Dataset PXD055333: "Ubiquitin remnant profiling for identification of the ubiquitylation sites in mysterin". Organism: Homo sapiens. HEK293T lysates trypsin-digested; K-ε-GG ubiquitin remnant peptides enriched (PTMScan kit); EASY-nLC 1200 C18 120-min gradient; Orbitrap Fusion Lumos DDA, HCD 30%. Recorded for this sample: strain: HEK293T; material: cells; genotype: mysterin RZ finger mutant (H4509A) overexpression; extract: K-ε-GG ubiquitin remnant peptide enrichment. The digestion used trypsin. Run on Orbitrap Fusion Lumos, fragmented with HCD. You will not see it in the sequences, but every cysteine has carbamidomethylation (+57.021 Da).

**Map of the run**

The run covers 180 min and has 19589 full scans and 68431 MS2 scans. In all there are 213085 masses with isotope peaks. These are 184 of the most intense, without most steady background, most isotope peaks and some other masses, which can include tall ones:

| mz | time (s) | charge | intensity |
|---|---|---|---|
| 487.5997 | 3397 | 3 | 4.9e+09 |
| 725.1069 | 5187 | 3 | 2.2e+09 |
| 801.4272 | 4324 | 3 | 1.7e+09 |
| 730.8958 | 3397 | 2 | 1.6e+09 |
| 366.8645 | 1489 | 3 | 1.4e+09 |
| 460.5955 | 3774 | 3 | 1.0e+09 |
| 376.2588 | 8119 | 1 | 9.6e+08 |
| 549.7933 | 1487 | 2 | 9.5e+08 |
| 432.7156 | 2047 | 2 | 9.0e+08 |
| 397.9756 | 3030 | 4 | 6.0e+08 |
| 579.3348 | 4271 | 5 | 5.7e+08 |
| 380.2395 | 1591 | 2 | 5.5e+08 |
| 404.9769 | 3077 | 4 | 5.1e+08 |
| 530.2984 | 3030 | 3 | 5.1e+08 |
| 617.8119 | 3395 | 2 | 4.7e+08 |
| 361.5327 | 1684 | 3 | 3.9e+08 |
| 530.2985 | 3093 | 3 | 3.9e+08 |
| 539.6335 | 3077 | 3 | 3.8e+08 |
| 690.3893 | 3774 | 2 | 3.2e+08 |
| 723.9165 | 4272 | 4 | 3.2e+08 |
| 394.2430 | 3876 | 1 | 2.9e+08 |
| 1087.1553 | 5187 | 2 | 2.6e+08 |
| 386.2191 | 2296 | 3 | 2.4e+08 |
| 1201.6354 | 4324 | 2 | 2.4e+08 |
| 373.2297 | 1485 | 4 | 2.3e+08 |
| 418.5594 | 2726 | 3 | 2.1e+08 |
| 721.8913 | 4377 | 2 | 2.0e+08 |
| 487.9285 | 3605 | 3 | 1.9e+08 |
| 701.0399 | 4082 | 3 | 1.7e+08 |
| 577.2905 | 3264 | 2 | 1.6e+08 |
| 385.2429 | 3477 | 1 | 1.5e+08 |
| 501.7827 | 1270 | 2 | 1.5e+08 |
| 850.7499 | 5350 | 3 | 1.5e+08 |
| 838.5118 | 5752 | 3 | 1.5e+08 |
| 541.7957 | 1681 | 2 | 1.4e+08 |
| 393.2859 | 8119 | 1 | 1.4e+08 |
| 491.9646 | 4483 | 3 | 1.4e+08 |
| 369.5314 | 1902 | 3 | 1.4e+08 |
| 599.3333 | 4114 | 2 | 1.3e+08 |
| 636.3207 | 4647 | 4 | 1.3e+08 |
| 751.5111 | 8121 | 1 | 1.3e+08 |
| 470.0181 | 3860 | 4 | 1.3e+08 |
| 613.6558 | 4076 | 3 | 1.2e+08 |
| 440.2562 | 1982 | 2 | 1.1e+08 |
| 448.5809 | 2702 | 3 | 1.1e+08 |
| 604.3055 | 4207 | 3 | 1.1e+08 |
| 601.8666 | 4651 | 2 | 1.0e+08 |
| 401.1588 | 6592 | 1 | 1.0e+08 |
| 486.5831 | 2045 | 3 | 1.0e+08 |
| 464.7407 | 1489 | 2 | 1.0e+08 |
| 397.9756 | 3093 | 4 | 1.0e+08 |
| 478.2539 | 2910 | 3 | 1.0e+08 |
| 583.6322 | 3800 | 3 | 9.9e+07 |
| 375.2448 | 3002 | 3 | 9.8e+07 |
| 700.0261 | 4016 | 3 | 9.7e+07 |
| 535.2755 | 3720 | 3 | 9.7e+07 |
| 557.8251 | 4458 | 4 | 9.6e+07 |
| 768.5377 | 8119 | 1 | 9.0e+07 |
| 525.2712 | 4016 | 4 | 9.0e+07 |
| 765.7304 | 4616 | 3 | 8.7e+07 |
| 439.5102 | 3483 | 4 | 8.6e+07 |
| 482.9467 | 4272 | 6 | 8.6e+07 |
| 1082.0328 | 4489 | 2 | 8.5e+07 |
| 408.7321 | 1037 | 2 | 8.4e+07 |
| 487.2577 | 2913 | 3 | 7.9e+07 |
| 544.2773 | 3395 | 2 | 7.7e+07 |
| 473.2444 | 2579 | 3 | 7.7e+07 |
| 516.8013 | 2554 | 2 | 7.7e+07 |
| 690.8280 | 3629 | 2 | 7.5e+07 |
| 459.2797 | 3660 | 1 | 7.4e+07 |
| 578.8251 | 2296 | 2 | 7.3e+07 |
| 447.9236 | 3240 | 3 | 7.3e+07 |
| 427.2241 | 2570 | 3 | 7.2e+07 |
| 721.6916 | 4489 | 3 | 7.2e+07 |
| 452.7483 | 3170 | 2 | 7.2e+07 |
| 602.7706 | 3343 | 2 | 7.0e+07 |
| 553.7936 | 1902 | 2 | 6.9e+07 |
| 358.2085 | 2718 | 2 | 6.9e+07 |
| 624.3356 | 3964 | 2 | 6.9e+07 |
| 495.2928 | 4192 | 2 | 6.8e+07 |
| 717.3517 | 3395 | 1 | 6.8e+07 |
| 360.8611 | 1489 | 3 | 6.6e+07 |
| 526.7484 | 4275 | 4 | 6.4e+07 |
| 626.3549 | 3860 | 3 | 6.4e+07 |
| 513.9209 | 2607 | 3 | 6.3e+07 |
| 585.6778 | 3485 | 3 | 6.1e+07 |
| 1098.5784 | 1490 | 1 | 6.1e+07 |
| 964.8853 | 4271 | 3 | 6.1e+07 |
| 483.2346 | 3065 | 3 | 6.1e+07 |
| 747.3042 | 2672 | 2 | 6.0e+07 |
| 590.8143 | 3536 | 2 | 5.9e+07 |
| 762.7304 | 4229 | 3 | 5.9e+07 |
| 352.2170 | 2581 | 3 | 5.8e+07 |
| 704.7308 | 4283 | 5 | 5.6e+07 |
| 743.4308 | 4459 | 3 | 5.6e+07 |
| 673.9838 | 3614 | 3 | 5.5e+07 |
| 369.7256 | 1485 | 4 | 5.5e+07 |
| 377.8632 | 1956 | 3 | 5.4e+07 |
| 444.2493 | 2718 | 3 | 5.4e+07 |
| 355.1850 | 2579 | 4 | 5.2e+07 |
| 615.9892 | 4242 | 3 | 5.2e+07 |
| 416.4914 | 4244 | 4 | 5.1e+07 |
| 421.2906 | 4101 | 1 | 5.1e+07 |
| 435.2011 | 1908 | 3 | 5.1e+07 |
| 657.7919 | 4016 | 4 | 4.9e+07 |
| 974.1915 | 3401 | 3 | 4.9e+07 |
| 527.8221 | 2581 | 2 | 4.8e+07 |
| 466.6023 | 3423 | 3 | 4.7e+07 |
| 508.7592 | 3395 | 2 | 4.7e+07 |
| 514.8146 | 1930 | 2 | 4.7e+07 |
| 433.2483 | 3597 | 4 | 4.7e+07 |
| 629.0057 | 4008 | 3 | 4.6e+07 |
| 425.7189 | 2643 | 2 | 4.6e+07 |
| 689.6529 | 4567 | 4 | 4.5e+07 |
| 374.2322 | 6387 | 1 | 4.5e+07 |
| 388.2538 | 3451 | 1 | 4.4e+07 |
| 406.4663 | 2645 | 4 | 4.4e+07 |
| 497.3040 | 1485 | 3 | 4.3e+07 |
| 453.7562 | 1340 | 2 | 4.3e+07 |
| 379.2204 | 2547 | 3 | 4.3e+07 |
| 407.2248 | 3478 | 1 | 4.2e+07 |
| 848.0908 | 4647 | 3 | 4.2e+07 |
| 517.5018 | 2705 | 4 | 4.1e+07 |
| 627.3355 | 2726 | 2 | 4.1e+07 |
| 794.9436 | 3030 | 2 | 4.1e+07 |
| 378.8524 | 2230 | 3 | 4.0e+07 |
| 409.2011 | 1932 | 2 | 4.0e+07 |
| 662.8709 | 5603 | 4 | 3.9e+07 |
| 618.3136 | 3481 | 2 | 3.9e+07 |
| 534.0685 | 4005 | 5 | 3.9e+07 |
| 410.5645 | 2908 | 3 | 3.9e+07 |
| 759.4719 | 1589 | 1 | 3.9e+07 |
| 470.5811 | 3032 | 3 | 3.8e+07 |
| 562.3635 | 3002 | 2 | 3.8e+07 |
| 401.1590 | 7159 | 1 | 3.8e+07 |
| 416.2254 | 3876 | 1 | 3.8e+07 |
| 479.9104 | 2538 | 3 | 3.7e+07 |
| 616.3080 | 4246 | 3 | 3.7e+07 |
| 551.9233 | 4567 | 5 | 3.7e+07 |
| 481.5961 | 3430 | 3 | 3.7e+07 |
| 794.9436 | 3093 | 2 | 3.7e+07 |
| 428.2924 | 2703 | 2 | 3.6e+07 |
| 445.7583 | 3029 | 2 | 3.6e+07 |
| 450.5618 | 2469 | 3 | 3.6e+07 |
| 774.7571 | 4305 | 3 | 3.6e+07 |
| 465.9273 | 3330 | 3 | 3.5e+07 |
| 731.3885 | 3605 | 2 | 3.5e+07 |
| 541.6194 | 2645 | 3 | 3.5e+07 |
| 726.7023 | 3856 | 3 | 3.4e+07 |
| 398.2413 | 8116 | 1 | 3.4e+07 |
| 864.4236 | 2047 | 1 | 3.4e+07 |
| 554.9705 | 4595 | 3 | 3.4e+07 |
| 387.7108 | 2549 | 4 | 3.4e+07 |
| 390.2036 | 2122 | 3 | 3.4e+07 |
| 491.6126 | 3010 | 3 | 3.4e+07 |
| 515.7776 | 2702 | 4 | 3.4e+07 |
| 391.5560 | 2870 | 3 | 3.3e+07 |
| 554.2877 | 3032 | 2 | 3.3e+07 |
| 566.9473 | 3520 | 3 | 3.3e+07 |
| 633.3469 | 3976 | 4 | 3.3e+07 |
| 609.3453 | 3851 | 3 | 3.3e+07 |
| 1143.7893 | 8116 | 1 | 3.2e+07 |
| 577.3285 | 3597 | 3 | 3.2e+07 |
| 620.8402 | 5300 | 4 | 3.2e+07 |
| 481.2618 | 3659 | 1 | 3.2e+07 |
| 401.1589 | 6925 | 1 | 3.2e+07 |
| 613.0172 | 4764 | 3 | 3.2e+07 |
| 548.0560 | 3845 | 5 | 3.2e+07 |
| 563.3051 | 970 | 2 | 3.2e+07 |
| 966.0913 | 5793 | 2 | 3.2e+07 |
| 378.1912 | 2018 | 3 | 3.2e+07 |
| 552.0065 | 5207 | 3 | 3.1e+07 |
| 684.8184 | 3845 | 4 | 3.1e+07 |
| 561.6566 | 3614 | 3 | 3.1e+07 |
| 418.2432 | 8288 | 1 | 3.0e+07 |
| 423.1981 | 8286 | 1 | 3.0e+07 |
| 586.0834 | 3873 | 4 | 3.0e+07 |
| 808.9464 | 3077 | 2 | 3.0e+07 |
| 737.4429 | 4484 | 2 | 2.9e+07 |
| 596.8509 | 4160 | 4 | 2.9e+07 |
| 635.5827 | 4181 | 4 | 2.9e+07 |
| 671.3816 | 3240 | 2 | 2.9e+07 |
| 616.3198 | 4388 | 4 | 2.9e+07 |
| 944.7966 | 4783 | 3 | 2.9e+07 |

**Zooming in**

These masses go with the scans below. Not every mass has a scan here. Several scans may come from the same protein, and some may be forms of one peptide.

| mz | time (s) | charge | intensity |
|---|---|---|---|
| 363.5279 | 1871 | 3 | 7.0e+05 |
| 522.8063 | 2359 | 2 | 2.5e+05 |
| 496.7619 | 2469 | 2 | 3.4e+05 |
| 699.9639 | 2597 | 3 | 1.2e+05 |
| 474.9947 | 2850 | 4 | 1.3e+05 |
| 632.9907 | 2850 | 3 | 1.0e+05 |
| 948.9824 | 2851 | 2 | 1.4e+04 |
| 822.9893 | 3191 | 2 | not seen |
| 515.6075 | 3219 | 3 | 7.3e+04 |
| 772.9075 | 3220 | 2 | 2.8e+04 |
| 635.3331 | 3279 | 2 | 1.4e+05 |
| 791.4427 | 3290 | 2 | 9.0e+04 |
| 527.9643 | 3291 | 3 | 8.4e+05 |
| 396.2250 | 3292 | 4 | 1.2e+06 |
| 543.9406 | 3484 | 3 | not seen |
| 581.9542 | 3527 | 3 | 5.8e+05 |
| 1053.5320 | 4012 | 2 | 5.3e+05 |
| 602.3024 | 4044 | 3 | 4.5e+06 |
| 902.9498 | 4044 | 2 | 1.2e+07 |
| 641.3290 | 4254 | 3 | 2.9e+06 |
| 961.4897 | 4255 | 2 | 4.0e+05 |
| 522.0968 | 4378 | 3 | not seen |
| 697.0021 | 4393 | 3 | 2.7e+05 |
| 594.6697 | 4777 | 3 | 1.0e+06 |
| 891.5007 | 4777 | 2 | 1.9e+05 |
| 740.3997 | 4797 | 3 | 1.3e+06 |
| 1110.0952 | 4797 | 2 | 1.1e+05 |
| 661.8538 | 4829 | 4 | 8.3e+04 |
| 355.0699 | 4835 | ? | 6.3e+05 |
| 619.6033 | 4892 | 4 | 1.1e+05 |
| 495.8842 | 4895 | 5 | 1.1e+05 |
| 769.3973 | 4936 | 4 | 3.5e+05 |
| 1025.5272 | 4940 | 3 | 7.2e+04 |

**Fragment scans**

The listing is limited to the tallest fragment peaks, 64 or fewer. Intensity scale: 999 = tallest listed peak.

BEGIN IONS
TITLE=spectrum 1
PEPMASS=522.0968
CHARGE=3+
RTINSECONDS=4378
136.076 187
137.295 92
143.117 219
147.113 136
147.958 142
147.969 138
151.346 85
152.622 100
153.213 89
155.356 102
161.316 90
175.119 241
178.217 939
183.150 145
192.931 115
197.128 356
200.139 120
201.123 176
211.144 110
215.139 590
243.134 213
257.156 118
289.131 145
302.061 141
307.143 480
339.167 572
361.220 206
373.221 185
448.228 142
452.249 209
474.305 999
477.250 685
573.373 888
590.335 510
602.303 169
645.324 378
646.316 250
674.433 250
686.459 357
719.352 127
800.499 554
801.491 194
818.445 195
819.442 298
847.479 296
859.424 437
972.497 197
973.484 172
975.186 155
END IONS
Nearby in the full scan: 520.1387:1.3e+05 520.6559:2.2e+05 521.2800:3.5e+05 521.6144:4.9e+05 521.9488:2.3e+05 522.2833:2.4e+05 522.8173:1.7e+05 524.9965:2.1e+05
Leading candidate: unidentified

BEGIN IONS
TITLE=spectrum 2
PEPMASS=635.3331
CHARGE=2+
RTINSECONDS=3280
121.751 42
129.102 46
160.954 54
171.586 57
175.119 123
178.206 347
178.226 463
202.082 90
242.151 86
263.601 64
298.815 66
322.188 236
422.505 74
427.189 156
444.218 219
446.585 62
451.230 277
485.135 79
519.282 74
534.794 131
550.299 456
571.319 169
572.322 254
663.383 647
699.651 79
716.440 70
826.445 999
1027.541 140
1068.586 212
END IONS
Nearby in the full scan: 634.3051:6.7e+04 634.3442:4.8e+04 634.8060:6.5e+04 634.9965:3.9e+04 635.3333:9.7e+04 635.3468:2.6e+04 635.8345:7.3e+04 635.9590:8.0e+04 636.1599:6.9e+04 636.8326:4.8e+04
Leading candidate: SNK(+114.04)YLVEFR [near certain, 99%]
Source protein: Proteasomal ubiquitin receptor ADRM1 (ADRM1, Q16186)
Peaks accounted for: 175.119 (y1), 202.082 (b2), 322.188 (y2), 427.189 (b3-NH3), 444.218 (b3), 451.230 (y3), 534.794 (y7²⁺), 550.299 (y4), 663.383 (y5), 826.445 (y6), 1068.586 (y7)

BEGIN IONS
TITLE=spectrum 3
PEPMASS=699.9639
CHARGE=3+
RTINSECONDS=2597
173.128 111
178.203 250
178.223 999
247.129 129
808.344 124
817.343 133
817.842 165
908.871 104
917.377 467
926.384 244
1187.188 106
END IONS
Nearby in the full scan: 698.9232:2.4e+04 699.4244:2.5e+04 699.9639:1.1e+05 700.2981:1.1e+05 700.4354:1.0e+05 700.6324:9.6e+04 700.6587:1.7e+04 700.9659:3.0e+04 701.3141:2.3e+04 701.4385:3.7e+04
Leading candidate: EGDTKDK(+114.04)KDEEEDMSLD [long shot, 20%]; or EGDTKDKK(+114.04)DEEEDMSLD [long shot, 20%]; or EGDTK(+114.04)DKKDEEEDMSLD [long shot, 20%]; or something unlisted [toss-up, 40%]
The peaks do not settle the modification site.
Source protein: Proteasomal ubiquitin receptor ADRM1 (ADRM1, Q16186), if the peptide is right
Fragments explained for the first candidate: 247.129 (y2), 808.344 (b13-H2O²⁺), 817.343 (b13²⁺), 817.842 (b13²⁺ 13C), 917.377 (b15-H2O²⁺), 926.384 (b15²⁺)

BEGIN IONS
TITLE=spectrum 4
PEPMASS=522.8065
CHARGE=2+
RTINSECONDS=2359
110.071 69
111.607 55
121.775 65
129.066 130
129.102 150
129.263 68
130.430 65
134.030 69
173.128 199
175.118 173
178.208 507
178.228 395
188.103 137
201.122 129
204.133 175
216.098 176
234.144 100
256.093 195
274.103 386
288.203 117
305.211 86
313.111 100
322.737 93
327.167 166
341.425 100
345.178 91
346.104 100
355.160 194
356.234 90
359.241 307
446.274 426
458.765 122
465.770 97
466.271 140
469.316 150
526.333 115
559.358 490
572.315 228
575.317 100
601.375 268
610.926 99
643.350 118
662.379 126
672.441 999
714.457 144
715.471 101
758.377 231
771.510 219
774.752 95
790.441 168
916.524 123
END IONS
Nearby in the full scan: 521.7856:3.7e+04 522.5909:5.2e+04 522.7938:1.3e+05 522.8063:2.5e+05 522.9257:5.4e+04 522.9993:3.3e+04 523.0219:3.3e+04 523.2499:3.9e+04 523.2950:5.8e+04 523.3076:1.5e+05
Leading candidate: GDTVLLK(+114.04)GK [near certain, 98%]
Source protein: Transitional endoplasmic reticulum ATPase (VCP, P55072)
Peaks accounted for: 129.102 (y1-H2O), 204.133 (y2), 256.093 (b3-H2O), 274.103 (b3), 355.160 (b4-H2O), 446.274 (y3), 469.316 (LLK(+114.04) internal), 526.333 (LLK(+114.04)G internal), 559.358 (y4), 672.441 (y5), 771.510 (y6)

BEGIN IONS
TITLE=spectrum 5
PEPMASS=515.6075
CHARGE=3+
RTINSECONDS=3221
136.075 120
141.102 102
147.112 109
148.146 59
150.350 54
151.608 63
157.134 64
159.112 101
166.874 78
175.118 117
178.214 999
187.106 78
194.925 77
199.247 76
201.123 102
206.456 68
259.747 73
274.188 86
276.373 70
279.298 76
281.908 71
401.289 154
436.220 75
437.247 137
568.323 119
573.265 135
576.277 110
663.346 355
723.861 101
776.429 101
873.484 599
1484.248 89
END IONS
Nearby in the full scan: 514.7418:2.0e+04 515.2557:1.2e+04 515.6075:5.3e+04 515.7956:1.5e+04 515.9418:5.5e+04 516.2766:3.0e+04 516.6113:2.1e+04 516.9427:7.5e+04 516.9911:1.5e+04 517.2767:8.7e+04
Leading candidate: VSDQK(+114.04)PLGSWSVK [very likely, 90%]
Source protein: Nucleolar protein 11 (NOL11, Q9H8H0)
Peaks accounted for: 147.112 (y1), 159.112 (a2), 187.106 (b2), 437.247 (y8²⁺), 573.265 (SDQK(+114.04) internal), 663.346 (y6), 776.429 (y7), 873.484 (y8)

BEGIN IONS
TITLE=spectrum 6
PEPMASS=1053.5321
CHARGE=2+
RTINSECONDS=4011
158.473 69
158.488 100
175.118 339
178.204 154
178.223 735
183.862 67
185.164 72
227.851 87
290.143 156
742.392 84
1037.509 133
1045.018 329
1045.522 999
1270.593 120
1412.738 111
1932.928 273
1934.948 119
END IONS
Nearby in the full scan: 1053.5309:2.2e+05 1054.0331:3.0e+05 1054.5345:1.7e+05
Leading candidate: unassigned

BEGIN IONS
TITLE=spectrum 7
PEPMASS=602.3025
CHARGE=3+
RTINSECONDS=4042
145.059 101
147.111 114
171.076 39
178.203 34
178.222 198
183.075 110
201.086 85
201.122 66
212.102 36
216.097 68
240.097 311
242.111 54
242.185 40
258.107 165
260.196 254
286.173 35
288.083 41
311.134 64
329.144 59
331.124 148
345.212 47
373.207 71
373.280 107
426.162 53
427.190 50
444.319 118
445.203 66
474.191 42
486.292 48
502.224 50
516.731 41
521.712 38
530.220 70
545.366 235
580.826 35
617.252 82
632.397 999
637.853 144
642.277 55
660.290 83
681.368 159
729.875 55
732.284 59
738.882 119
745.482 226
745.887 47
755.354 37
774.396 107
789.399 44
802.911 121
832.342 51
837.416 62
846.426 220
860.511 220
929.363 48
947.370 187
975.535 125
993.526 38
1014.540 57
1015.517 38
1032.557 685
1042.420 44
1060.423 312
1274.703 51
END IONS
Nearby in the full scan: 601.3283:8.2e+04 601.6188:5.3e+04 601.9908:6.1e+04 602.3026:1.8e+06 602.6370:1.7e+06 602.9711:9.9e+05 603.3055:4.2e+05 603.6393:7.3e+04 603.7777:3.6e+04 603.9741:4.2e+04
Leading candidate: (+42.01)-ASGADSK(+114.04)GDDLSTAILK [near certain, 99%]
Source protein: Transitional endoplasmic reticulum ATPase (VCP, P55072)
Peaks accounted for: 145.059 (SG internal), 147.111 (y1), 183.075 (b2-H2O), 201.086 (b2), 201.122 (LS internal), 216.097 (SGA internal), 240.097 (b3-H2O), 242.185 (y2-H2O), 258.107 (b3), 260.196 (y2), 286.173 (TAI internal), 288.083 (GDD internal), 311.134 (b4-H2O), 329.144 (b4), 331.124 (SGAD internal), 373.207 (LSTA internal), 373.280 (y3), 426.162 (b5-H2O), 444.319 (y4), 445.203 (DSK(+114.04) internal), 502.224 (DSK(+114.04)G internal), 521.712 (b10-H2O²⁺), 530.220 (K(+114.04)GDD internal), 545.366 (y5), 632.397 (y6), 637.853 (y11²⁺), 681.368 (y12²⁺), 729.875 (y13-H2O²⁺), 738.882 (y13²⁺), 745.482 (y7), 774.396 (y14²⁺), 802.911 (y15²⁺), 837.416 (y16-H2O²⁺), 846.426 (y16²⁺), 860.511 (y8), 975.535 (y9), 1014.540 (y10-H2O), 1015.517 (y10-NH3), 1032.557 (y10), 1042.420 (b10-H2O), 1060.423 (b10), 1274.703 (y11)

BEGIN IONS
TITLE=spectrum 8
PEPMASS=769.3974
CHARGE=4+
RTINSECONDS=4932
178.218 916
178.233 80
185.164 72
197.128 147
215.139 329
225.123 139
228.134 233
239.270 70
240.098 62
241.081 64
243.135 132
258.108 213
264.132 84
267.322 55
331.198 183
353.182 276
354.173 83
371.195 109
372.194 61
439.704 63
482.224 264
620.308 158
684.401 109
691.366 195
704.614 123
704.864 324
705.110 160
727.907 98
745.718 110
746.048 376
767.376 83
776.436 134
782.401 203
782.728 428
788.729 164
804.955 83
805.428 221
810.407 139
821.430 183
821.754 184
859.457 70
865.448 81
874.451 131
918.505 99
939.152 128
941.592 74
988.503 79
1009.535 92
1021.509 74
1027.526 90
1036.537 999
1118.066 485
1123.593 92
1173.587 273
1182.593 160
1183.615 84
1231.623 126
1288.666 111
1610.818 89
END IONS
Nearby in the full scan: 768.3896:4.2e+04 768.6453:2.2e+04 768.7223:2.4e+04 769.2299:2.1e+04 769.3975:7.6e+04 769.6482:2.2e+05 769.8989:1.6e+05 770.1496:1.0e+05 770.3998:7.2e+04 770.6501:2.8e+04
Leading candidate: ELQELVQYPVEHPDKFLK(+114.04)FGMTPSK [toss-up, 50%]; or ELQELVQYPVEHPDK(+114.04)FLKFGMTPSK [toss-up, 40%]
The peaks do not settle the modification site.
Source protein: Transitional endoplasmic reticulum ATPase (VCP, P55072)
Fragments explained for the first candidate: 197.128 (PV internal), 215.139 (a2), 225.123 (b2-H2O), 228.134 (VQ internal), 240.098 (QE-H2O internal), 243.135 (b2), 258.108 (QE internal), 331.198 (y3), 353.182 (b3-H2O), 354.173 (b3-NH3), 371.195 (b3), 482.224 (b4-H2O), 620.308 (y6), 691.366 (y17³⁺), 745.718 (y18³⁺), 767.376 (y7), 805.428 (y13²⁺), 821.430 (y20³⁺), 865.448 (y14-NH3²⁺), 1027.526 (y17-H2O²⁺), 1036.537 (y17²⁺), 1118.066 (y18²⁺), 1173.587 (y19-NH3²⁺), 1182.593 (b10-NH3), 1231.623 (y20²⁺)

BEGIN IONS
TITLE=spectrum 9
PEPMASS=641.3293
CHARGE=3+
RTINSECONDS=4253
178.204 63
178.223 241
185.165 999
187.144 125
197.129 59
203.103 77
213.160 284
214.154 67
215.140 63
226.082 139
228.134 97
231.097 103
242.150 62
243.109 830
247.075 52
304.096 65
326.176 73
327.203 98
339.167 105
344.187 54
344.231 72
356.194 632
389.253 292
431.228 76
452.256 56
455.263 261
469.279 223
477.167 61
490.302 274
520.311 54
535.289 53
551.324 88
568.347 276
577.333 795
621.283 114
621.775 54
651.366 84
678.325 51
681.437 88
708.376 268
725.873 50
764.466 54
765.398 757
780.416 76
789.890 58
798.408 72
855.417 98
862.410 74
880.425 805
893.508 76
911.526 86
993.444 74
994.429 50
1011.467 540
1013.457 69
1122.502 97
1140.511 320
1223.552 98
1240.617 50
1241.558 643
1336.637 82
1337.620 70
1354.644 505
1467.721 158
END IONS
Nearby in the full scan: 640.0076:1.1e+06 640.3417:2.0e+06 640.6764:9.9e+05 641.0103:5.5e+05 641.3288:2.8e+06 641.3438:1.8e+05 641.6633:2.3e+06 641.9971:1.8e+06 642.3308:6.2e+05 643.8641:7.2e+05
Leading candidate: VINQILTEMDGMSTK(+114.04)K [near certain, 99%]
Source protein: Transitional endoplasmic reticulum ATPase (VCP, P55072)
Peaks accounted for: 185.165 (a2), 187.144 (LT-CO internal), 197.129 (LT-H2O internal), 203.103 (TE-CO internal), 213.160 (b2), 215.140 (LT internal), 228.134 (IN internal), 231.097 (TE internal), 242.150 (QI internal), 243.109 (NQ internal), 247.075 (MD internal), 304.096 (MDG internal), 327.203 (b3), 344.187 (LTE internal), 356.194 (INQ internal), 389.253 (y2), 431.228 (STK(+114.04) internal), 455.263 (b4), 469.279 (INQI internal), 477.167 (TEMD internal), 490.302 (y3), 551.324 (b5-NH3), 568.347 (b5), 577.333 (y4), 621.283 (y10²⁺), 681.437 (b6), 708.376 (y5), 764.466 (b7-H2O), 765.398 (y6), 789.890 (y13-NH3²⁺), 855.417 (y14²⁺), 862.410 (y7-H2O), 880.425 (y7), 893.508 (b8-H2O), 911.526 (b8), 1011.467 (y8), 1122.502 (y9-H2O), 1140.511 (y9), 1223.552 (y10-H2O), 1241.558 (y10), 1336.637 (y11-H2O), 1337.620 (y11-NH3), 1354.644 (y11), 1467.721 (y12)

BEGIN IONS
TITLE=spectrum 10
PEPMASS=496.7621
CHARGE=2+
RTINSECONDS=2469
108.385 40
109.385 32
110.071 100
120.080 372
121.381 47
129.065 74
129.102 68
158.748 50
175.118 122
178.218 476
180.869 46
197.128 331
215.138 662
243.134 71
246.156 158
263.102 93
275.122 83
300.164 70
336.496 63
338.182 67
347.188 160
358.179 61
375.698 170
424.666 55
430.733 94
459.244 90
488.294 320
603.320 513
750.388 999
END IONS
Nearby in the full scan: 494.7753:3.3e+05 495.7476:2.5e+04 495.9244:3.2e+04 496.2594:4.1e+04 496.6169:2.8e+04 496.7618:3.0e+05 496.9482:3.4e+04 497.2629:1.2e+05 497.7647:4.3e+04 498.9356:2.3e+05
Leading candidate: EIFDK(+114.04)AR [near certain, 99%]
Source protein: Transitional endoplasmic reticulum ATPase (VCP, P55072)
Peaks accounted for: 120.080 (imm(F)), 175.118 (y1), 215.138 (a2), 243.134 (b2), 246.156 (y2), 263.102 (FD internal), 375.698 (y5²⁺), 488.294 (y3), 603.320 (y4), 750.388 (y5)

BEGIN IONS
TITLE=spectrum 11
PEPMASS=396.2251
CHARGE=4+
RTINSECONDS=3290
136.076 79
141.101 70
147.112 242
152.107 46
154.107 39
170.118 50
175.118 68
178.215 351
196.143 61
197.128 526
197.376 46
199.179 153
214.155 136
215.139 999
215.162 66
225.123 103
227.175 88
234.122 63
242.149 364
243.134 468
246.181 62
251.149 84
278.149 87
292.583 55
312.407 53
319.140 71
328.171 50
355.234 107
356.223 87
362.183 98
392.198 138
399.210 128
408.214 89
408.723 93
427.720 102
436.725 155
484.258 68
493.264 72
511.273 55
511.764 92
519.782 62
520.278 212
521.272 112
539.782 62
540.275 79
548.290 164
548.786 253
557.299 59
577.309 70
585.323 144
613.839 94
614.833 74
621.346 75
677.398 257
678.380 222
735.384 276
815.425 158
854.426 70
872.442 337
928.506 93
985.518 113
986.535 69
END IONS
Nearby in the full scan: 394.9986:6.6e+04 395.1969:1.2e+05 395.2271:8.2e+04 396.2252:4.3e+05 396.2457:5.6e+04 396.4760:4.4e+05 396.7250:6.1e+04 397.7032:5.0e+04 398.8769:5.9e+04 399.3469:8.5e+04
Leading candidate: LEILQIHTK(+114.04)NMK [near certain, 99%]
Source protein: Transitional endoplasmic reticulum ATPase (VCP, P55072)
Peaks accounted for: 147.112 (y1), 199.179 (IL-CO internal), 214.155 (LQ-CO internal), 215.139 (a2), 225.123 (b2-H2O), 227.175 (IL internal), 242.149 (LQ internal), 243.134 (b2), 251.149 (IH internal), 278.149 (y2), 355.234 (ILQ internal), 356.223 (b3), 392.198 (y3), 427.720 (y6-H2O²⁺), 436.725 (y6²⁺), 484.258 (y7-H2O²⁺), 493.264 (y7²⁺), 548.290 (y8-H2O²⁺), 548.786 (y8-NH3²⁺), 557.299 (y8²⁺), 613.839 (y9²⁺), 735.384 (y5), 854.426 (y6-H2O), 872.442 (y6), 985.518 (y7)

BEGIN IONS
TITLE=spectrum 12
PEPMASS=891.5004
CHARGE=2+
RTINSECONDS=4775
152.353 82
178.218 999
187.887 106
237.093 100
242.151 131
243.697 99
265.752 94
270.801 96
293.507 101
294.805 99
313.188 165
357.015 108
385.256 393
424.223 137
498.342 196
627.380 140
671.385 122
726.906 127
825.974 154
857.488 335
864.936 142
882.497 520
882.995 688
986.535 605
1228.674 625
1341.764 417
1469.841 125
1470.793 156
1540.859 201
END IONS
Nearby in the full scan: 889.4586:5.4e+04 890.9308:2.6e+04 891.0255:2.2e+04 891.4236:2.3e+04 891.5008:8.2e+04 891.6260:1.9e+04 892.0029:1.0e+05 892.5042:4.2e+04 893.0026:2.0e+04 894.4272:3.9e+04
Leading candidate: QLAQIK(+114.04)EMVELPLR [near certain, 99%]
Source protein: Transitional endoplasmic reticulum ATPase (VCP, P55072)
Peaks accounted for: 242.151 (b2), 313.188 (b3), 385.256 (y3), 424.223 (b4-NH3), 498.342 (y4), 627.380 (y5), 671.385 (y10²⁺), 726.906 (y11-NH3²⁺), 857.488 (y7), 882.497 (parent-H2O²⁺), 882.995 (parent-NH3²⁺), 986.535 (y8), 1228.674 (y9), 1341.764 (y10), 1540.859 (y12)

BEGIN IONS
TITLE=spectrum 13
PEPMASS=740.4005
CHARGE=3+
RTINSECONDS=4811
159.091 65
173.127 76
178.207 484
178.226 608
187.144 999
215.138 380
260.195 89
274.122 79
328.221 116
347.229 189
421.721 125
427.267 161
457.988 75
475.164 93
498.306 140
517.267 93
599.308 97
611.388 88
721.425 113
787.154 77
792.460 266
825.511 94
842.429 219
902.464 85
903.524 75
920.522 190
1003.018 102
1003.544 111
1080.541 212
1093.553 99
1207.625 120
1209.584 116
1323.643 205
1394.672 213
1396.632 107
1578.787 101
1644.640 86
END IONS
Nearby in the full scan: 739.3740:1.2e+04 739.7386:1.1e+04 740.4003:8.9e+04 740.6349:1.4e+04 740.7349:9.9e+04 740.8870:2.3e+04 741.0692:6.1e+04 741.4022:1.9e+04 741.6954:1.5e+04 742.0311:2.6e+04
Leading candidate: TLLAK(+114.04)AIANECQANFISIK [near certain, 99%]
Source protein: Transitional endoplasmic reticulum ATPase (VCP, P55072)
Peaks accounted for: 187.144 (a2), 215.138 (b2), 260.195 (y2), 328.221 (b3), 347.229 (y3), 427.267 (LAK(+114.04) internal), 721.425 (y6), 792.460 (y7), 825.511 (b7), 902.464 (y15-NH3²⁺), 920.522 (y8), 1003.018 (y17²⁺), 1080.541 (y9), 1209.584 (y10), 1323.643 (y11), 1394.672 (y12), 1578.787 (y14)

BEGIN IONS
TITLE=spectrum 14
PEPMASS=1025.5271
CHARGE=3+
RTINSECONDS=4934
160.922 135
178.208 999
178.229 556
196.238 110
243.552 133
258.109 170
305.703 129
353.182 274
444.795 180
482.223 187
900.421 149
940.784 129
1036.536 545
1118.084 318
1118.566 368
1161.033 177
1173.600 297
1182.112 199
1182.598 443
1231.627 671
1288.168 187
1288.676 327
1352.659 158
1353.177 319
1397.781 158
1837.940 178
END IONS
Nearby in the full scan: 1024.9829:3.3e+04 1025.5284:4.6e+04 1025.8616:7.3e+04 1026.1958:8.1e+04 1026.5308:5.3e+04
Leading candidate: ELQELVQYPVEHPDKFLKFGMTPSK(+114.04) [toss-up, 55%]; or ELQELVQYPVEHPDK(+114.04)FLKFGMTPSK [long shot, 30%]; or ELQELVQYPVEHPDKFLK(+114.04)FGMTPSK [long shot, 5%]
The peaks do not settle the modification site.
Source protein: Transitional endoplasmic reticulum ATPase (VCP, P55072)
Fragments explained for the first candidate: 258.109 (QE internal), 353.182 (b3-H2O), 482.223 (b4-H2O), 1036.536 (y17²⁺), 1118.084 (y18²⁺), 1173.600 (y19-NH3²⁺), 1182.112 (y19²⁺), 1182.598 (b10-NH3), 1231.627 (y20²⁺), 1288.168 (y21²⁺), 1288.676 (y21²⁺ 13C), 1397.781 (y11)

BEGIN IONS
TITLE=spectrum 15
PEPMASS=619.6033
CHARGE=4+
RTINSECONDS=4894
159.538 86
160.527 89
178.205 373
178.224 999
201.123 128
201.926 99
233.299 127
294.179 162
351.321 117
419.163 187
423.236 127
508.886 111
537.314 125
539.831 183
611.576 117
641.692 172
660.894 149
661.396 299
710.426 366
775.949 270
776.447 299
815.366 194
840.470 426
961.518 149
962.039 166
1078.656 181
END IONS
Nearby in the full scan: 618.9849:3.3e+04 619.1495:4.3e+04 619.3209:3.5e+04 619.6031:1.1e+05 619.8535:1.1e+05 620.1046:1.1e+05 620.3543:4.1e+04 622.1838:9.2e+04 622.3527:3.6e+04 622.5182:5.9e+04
Leading candidate: QLAQIK(+114.04)EMVELPLRHPALFK [very likely, 90%]
Source protein: Transitional endoplasmic reticulum ATPase (VCP, P55072)
Peaks accounted for: 294.179 (y2), 423.236 (b4-H2O), 539.831 (y9²⁺), 660.894 (y11²⁺), 710.426 (y12²⁺), 775.949 (y13²⁺), 776.447 (y13²⁺ 13C), 840.470 (y14²⁺), 1078.656 (y9)

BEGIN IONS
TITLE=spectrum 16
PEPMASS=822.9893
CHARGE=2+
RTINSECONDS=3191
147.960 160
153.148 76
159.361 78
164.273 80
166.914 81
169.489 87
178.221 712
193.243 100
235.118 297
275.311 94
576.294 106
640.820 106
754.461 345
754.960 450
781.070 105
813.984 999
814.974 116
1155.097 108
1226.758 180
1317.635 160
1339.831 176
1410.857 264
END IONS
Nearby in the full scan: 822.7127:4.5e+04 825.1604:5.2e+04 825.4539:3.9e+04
Leading candidate: HPALFK(+114.04)AIGVKPPR [toss-up, 55%]; or HPALFKAIGVK(+114.04)PPR [long shot, 35%]
The peaks do not settle the modification site.
Source protein: Transitional endoplasmic reticulum ATPase (VCP, P55072)
Fragments explained for the first candidate: 235.118 (b2), 754.461 (y13²⁺), 754.960 (y13²⁺ 13C), 813.984 (parent-H2O²⁺), 1226.758 (y10), 1339.831 (y11), 1410.857 (y12)

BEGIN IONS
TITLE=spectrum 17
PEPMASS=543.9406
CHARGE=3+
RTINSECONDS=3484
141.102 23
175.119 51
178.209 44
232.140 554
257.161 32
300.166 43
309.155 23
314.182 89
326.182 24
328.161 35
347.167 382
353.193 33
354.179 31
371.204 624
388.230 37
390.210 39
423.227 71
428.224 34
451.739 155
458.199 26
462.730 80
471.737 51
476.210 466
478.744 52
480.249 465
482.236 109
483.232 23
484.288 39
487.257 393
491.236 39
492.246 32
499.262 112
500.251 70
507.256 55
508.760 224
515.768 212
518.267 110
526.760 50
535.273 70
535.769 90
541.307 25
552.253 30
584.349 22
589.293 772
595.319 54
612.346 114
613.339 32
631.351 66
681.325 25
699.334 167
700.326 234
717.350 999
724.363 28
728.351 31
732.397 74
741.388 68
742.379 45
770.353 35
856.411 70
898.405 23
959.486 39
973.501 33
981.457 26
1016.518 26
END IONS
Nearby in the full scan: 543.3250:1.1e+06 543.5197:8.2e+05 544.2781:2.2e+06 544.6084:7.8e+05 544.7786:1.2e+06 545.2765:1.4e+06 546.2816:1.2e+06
Leading candidate: KYEMFAQTLQQSR [very likely, 90%]
Source protein: Transitional endoplasmic reticulum ATPase (VCP, P55072)
Peaks accounted for: 175.119 (y1), 390.210 (y3), 500.251 (y4-H2O), 518.267 (y4), 552.253 (b4), 613.339 (y5-H2O), 631.351 (y5), 728.351 (b12²⁺), 732.397 (y6), 770.353 (b6), 898.405 (b7), 981.457 (b8-H2O)

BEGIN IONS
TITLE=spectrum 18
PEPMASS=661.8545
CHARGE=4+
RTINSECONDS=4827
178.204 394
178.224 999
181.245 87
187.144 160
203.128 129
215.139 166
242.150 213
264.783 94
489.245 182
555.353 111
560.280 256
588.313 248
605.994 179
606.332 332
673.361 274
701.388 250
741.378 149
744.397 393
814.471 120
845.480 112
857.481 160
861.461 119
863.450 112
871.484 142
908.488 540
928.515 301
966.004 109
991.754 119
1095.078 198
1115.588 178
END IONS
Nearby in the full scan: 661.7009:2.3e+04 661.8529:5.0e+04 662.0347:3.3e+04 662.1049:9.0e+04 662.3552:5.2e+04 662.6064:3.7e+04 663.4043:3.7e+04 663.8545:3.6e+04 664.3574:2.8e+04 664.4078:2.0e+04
Leading candidate: LTELGTVDPK(+114.04)NKYQELINDIAR [toss-up, 60%]; or LTELGTVDPKNK(+114.04)YQELINDIAR [long shot, 30%]
The peaks do not settle the modification site.
Source protein: Ras GTPase-activating-like protein IQGAP1 (IQGAP1, P46940)
Fragments explained for the first candidate: 187.144 (a2), 215.139 (b2), 588.313 (y5), 605.994 (y14³⁺), 606.332 (y14³⁺ 13C), 673.361 (y11-NH3²⁺), 701.388 (y6), 814.471 (y7), 908.488 (y14²⁺), 966.004 (y15²⁺)

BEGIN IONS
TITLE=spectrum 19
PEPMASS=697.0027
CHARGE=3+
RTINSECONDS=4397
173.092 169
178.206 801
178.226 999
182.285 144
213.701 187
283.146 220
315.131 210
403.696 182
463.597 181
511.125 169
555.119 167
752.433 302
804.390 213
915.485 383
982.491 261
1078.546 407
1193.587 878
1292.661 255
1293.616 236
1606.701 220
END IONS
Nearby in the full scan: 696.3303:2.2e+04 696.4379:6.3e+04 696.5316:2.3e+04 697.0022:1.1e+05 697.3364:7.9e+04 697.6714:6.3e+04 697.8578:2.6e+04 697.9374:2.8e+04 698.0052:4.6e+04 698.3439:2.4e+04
Leading candidate: ATFYGEQVDYYK(+114.04)SYIK [very likely, 85%]; or something unlisted [long shot, 15%]
Source protein: Ras GTPase-activating-like protein IQGAP1 (IQGAP1, P46940)
Peaks accounted for: 173.092 (b2), 315.131 (GEQ internal), 752.433 (y5), 915.485 (y6), 1078.546 (y7), 1193.587 (y8), 1292.661 (y9)

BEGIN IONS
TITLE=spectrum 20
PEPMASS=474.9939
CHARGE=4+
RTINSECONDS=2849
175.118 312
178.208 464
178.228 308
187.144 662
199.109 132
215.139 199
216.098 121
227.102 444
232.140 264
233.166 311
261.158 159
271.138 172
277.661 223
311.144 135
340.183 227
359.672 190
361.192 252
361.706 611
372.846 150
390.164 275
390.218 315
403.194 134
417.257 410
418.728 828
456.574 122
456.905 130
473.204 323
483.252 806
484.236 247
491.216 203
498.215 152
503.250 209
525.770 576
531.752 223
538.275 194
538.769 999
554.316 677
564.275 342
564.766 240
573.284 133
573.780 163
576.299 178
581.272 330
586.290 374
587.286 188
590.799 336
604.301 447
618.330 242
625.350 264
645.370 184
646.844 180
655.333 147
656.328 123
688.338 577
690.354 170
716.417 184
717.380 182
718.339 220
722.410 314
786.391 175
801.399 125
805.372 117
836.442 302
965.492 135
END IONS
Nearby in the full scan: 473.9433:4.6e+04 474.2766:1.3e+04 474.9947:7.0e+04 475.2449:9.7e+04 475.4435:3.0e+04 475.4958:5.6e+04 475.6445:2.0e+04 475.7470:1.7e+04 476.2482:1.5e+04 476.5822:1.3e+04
Leading candidate: LPEYTLSQEGGPAHK(+114.04)R [near certain, 99%]
Source protein: Interferon-inducible double-stranded RNA-dependent protein kinase activator A (PRKRA, O75569)
Peaks accounted for: 175.118 (y1), 187.144 (TL-CO internal), 199.109 (PE-CO internal), 215.139 (TL internal), 216.098 (SQ internal), 227.102 (PE internal), 277.661 (y3²⁺), 340.183 (b3), 361.706 (y5²⁺), 390.164 (PEY internal), 390.218 (y6²⁺), 417.257 (y2), 418.728 (y7²⁺), 483.252 (y8²⁺), 491.216 (PEYT internal), 503.250 (b4), 538.275 (y9-H2O²⁺), 538.769 (y9-NH3²⁺), 554.316 (y3), 576.299 (a5), 586.290 (b5-H2O), 590.799 (y10²⁺), 604.301 (b5), 625.350 (y4), 717.380 (b6), 722.410 (y5), 786.391 (b7-H2O), 836.442 (y7), 965.492 (y8)

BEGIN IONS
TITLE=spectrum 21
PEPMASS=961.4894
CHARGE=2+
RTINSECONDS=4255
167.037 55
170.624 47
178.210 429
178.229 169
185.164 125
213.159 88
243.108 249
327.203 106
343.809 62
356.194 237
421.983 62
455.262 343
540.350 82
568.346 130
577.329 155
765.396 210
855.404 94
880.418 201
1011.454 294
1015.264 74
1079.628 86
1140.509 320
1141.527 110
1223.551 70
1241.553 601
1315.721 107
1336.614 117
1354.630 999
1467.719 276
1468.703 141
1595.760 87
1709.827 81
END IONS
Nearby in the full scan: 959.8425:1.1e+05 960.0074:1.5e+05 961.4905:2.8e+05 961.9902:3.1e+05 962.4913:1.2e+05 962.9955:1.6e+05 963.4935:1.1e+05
The same neutral mass as scan 9, at another charge and at about the same time. Recurring here: scan 9's y6, y7, y8, y9, y10, y11, y12 and y14²⁺.
Leading candidate: VINQILTEMDGMSTK(+114.04)K [near certain, 98%]
Source protein: Transitional endoplasmic reticulum ATPase (VCP, P55072)
Peaks accounted for: 185.164 (a2), 213.159 (b2), 243.108 (NQ internal), 327.203 (b3), 356.194 (INQ internal), 455.262 (b4), 540.350 (a5), 568.346 (b5), 577.329 (y4), 765.396 (y6), 855.404 (y14²⁺), 880.418 (y7), 1011.454 (y8), 1140.509 (y9), 1223.551 (y10-H2O), 1241.553 (y10), 1336.614 (y11-H2O), 1354.630 (y11), 1467.719 (y12), 1595.760 (y13), 1709.827 (y14)

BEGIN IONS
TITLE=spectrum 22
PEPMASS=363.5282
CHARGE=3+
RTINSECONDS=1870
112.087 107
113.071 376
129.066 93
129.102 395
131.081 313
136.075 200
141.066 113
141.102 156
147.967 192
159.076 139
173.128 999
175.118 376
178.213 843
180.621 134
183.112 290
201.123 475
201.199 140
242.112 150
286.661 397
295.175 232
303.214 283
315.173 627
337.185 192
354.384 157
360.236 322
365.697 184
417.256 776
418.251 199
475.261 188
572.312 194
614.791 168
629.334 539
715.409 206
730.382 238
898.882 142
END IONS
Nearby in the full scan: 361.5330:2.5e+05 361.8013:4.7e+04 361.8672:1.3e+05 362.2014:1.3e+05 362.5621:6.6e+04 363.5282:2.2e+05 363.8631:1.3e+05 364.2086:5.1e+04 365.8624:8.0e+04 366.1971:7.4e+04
Leading candidate: GTTVTPDK(+114.04)R [near certain, 99%]
Source protein: Proteasomal ubiquitin receptor ADRM1 (ADRM1, Q16186)
Peaks accounted for: 112.087 (imm(R-NH3)), 131.081 (a2), 141.066 (b2-H2O), 159.076 (b2), 175.118 (y1), 242.112 (b3-H2O), 315.173 (y4²⁺), 365.697 (y5²⁺), 417.256 (y2), 629.334 (y4), 730.382 (y5)

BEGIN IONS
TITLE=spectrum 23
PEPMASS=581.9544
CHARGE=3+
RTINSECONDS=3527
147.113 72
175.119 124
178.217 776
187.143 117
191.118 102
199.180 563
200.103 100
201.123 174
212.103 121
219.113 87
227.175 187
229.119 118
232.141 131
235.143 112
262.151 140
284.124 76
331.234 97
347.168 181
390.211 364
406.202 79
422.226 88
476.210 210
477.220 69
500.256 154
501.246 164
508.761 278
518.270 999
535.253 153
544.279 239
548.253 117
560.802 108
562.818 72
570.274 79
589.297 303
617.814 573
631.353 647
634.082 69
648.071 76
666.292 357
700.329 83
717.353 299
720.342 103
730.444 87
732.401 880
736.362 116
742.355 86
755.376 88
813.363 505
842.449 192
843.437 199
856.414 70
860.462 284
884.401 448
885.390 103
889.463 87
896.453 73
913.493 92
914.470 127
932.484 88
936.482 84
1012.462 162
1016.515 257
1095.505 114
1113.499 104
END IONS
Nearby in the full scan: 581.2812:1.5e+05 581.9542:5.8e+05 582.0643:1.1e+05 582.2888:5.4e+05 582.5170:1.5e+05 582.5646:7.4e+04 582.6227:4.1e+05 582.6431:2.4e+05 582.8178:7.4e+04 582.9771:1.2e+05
Against scan 17, the neutral mass is about 114.04 Da heavier. The peaks in common include that scan's y1, y3, y4, y5 and y6. Moved by the same mass: that scan's b4 to 666.292, b6 to 884.401, b7 to 1012.462.
Leading candidate: K(+114.04)YEMFAQTLQQSR [near certain, 99%]
Source protein: Transitional endoplasmic reticulum ATPase (VCP, P55072)
Peaks accounted for: 175.119 (y1), 191.118 (FA-CO internal), 200.103 (AQ internal), 219.113 (FA internal), 262.151 (y2), 390.211 (y3), 500.256 (y4-H2O), 501.246 (y4-NH3), 518.270 (y4), 535.253 (b3), 548.253 (b8-H2O²⁺), 631.353 (y5), 666.292 (b4), 732.401 (y6), 742.355 (y12-H2O²⁺), 813.363 (b5), 842.449 (y7-H2O), 843.437 (y7-NH3), 860.462 (y7), 884.401 (b6), 913.493 (y8-H2O), 914.470 (y8-NH3), 1012.462 (b7), 1095.505 (b8-H2O), 1113.499 (b8)

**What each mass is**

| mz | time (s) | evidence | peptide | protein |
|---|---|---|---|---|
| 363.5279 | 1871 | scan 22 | GTTVTPDK(+114.04)R | ADRM1 |
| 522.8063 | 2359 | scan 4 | GDTVLLK(+114.04)GK | VCP |
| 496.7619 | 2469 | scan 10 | EIFDK(+114.04)AR | VCP |
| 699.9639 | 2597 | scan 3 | EGDTKDK(+114.04)KDEEEDMSLD (only a guess) | ADRM1, if the peptide is right |
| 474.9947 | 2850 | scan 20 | LPEYTLSQEGGPAHK(+114.04)R | PRKRA |
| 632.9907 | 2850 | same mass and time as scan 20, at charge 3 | LPEYTLSQEGGPAHK(+114.04)R | PRKRA |
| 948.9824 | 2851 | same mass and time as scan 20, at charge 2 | LPEYTLSQEGGPAHK(+114.04)R | PRKRA |
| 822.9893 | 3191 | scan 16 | HPALFK(+114.04)AIGVKPPR (site uncertain) | VCP |
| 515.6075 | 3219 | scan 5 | VSDQK(+114.04)PLGSWSVK | NOL11 |
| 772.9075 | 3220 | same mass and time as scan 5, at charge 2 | VSDQK(+114.04)PLGSWSVK | NOL11 |
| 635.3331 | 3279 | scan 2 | SNK(+114.04)YLVEFR | ADRM1 |
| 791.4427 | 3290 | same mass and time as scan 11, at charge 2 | LEILQIHTK(+114.04)NMK | VCP |
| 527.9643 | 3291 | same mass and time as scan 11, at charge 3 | LEILQIHTK(+114.04)NMK | VCP |
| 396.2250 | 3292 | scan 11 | LEILQIHTK(+114.04)NMK | VCP |
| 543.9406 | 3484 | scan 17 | KYEMFAQTLQQSR | VCP |
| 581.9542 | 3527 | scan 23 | K(+114.04)YEMFAQTLQQSR | VCP |
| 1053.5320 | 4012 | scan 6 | unlabelled | - |
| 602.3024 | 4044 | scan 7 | (+42.01)-ASGADSK(+114.04)GDDLSTAILK | VCP |
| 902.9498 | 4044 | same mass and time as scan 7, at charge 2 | (+42.01)-ASGADSK(+114.04)GDDLSTAILK | VCP |
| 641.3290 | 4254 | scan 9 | VINQILTEMDGMSTK(+114.04)K | VCP |
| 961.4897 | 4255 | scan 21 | VINQILTEMDGMSTK(+114.04)K | VCP |
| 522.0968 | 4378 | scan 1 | unlabelled | - |
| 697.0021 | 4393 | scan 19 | ATFYGEQVDYYK(+114.04)SYIK | IQGAP1 |
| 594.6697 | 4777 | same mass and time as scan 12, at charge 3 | QLAQIK(+114.04)EMVELPLR | VCP |
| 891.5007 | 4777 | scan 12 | QLAQIK(+114.04)EMVELPLR | VCP |
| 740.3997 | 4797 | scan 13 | TLLAK(+114.04)AIANECQANFISIK | VCP |
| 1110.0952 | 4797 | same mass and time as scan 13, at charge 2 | TLLAK(+114.04)AIANECQANFISIK | VCP |
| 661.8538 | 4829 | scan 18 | LTELGTVDPK(+114.04)NKYQELINDIAR (site uncertain) | IQGAP1 |
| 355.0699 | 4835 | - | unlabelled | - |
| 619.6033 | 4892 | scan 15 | QLAQIK(+114.04)EMVELPLRHPALFK | VCP |
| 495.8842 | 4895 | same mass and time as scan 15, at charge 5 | QLAQIK(+114.04)EMVELPLRHPALFK | VCP |
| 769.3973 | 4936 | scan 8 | ELQELVQYPVEHPDKFLK(+114.04)FGMTPSK (site uncertain) | VCP |
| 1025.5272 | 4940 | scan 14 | ELQELVQYPVEHPDKFLKFGMTPSK(+114.04) (site uncertain) | VCP |

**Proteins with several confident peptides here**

- Scans 2 and 22: 2 peptides of Proteasomal ubiquitin receptor ADRM1 (ADRM1, Q16186). These scans cover residues 19-27 and 35-43 of its 407 residues. Scan 3 may belong here too.
- Scans 4, 7, 8, 9, 10, 11, 12, 13, 14, 15, 16, 17, 21 and 23: 11 peptides of Transitional endoplasmic reticulum ATPase (VCP, P55072). These scans cover residues 2-18, 54-62, 212-239, 378-389, 488-512, 525-543, 561-567, 600-615 and 754-766 of its 806 residues.
- Scans 18 and 19: 2 peptides of Ras GTPase-activating-like protein IQGAP1 (IQGAP1, P46940). These scans cover residues 1466-1487 and 1517-1532 of its 1657 residues.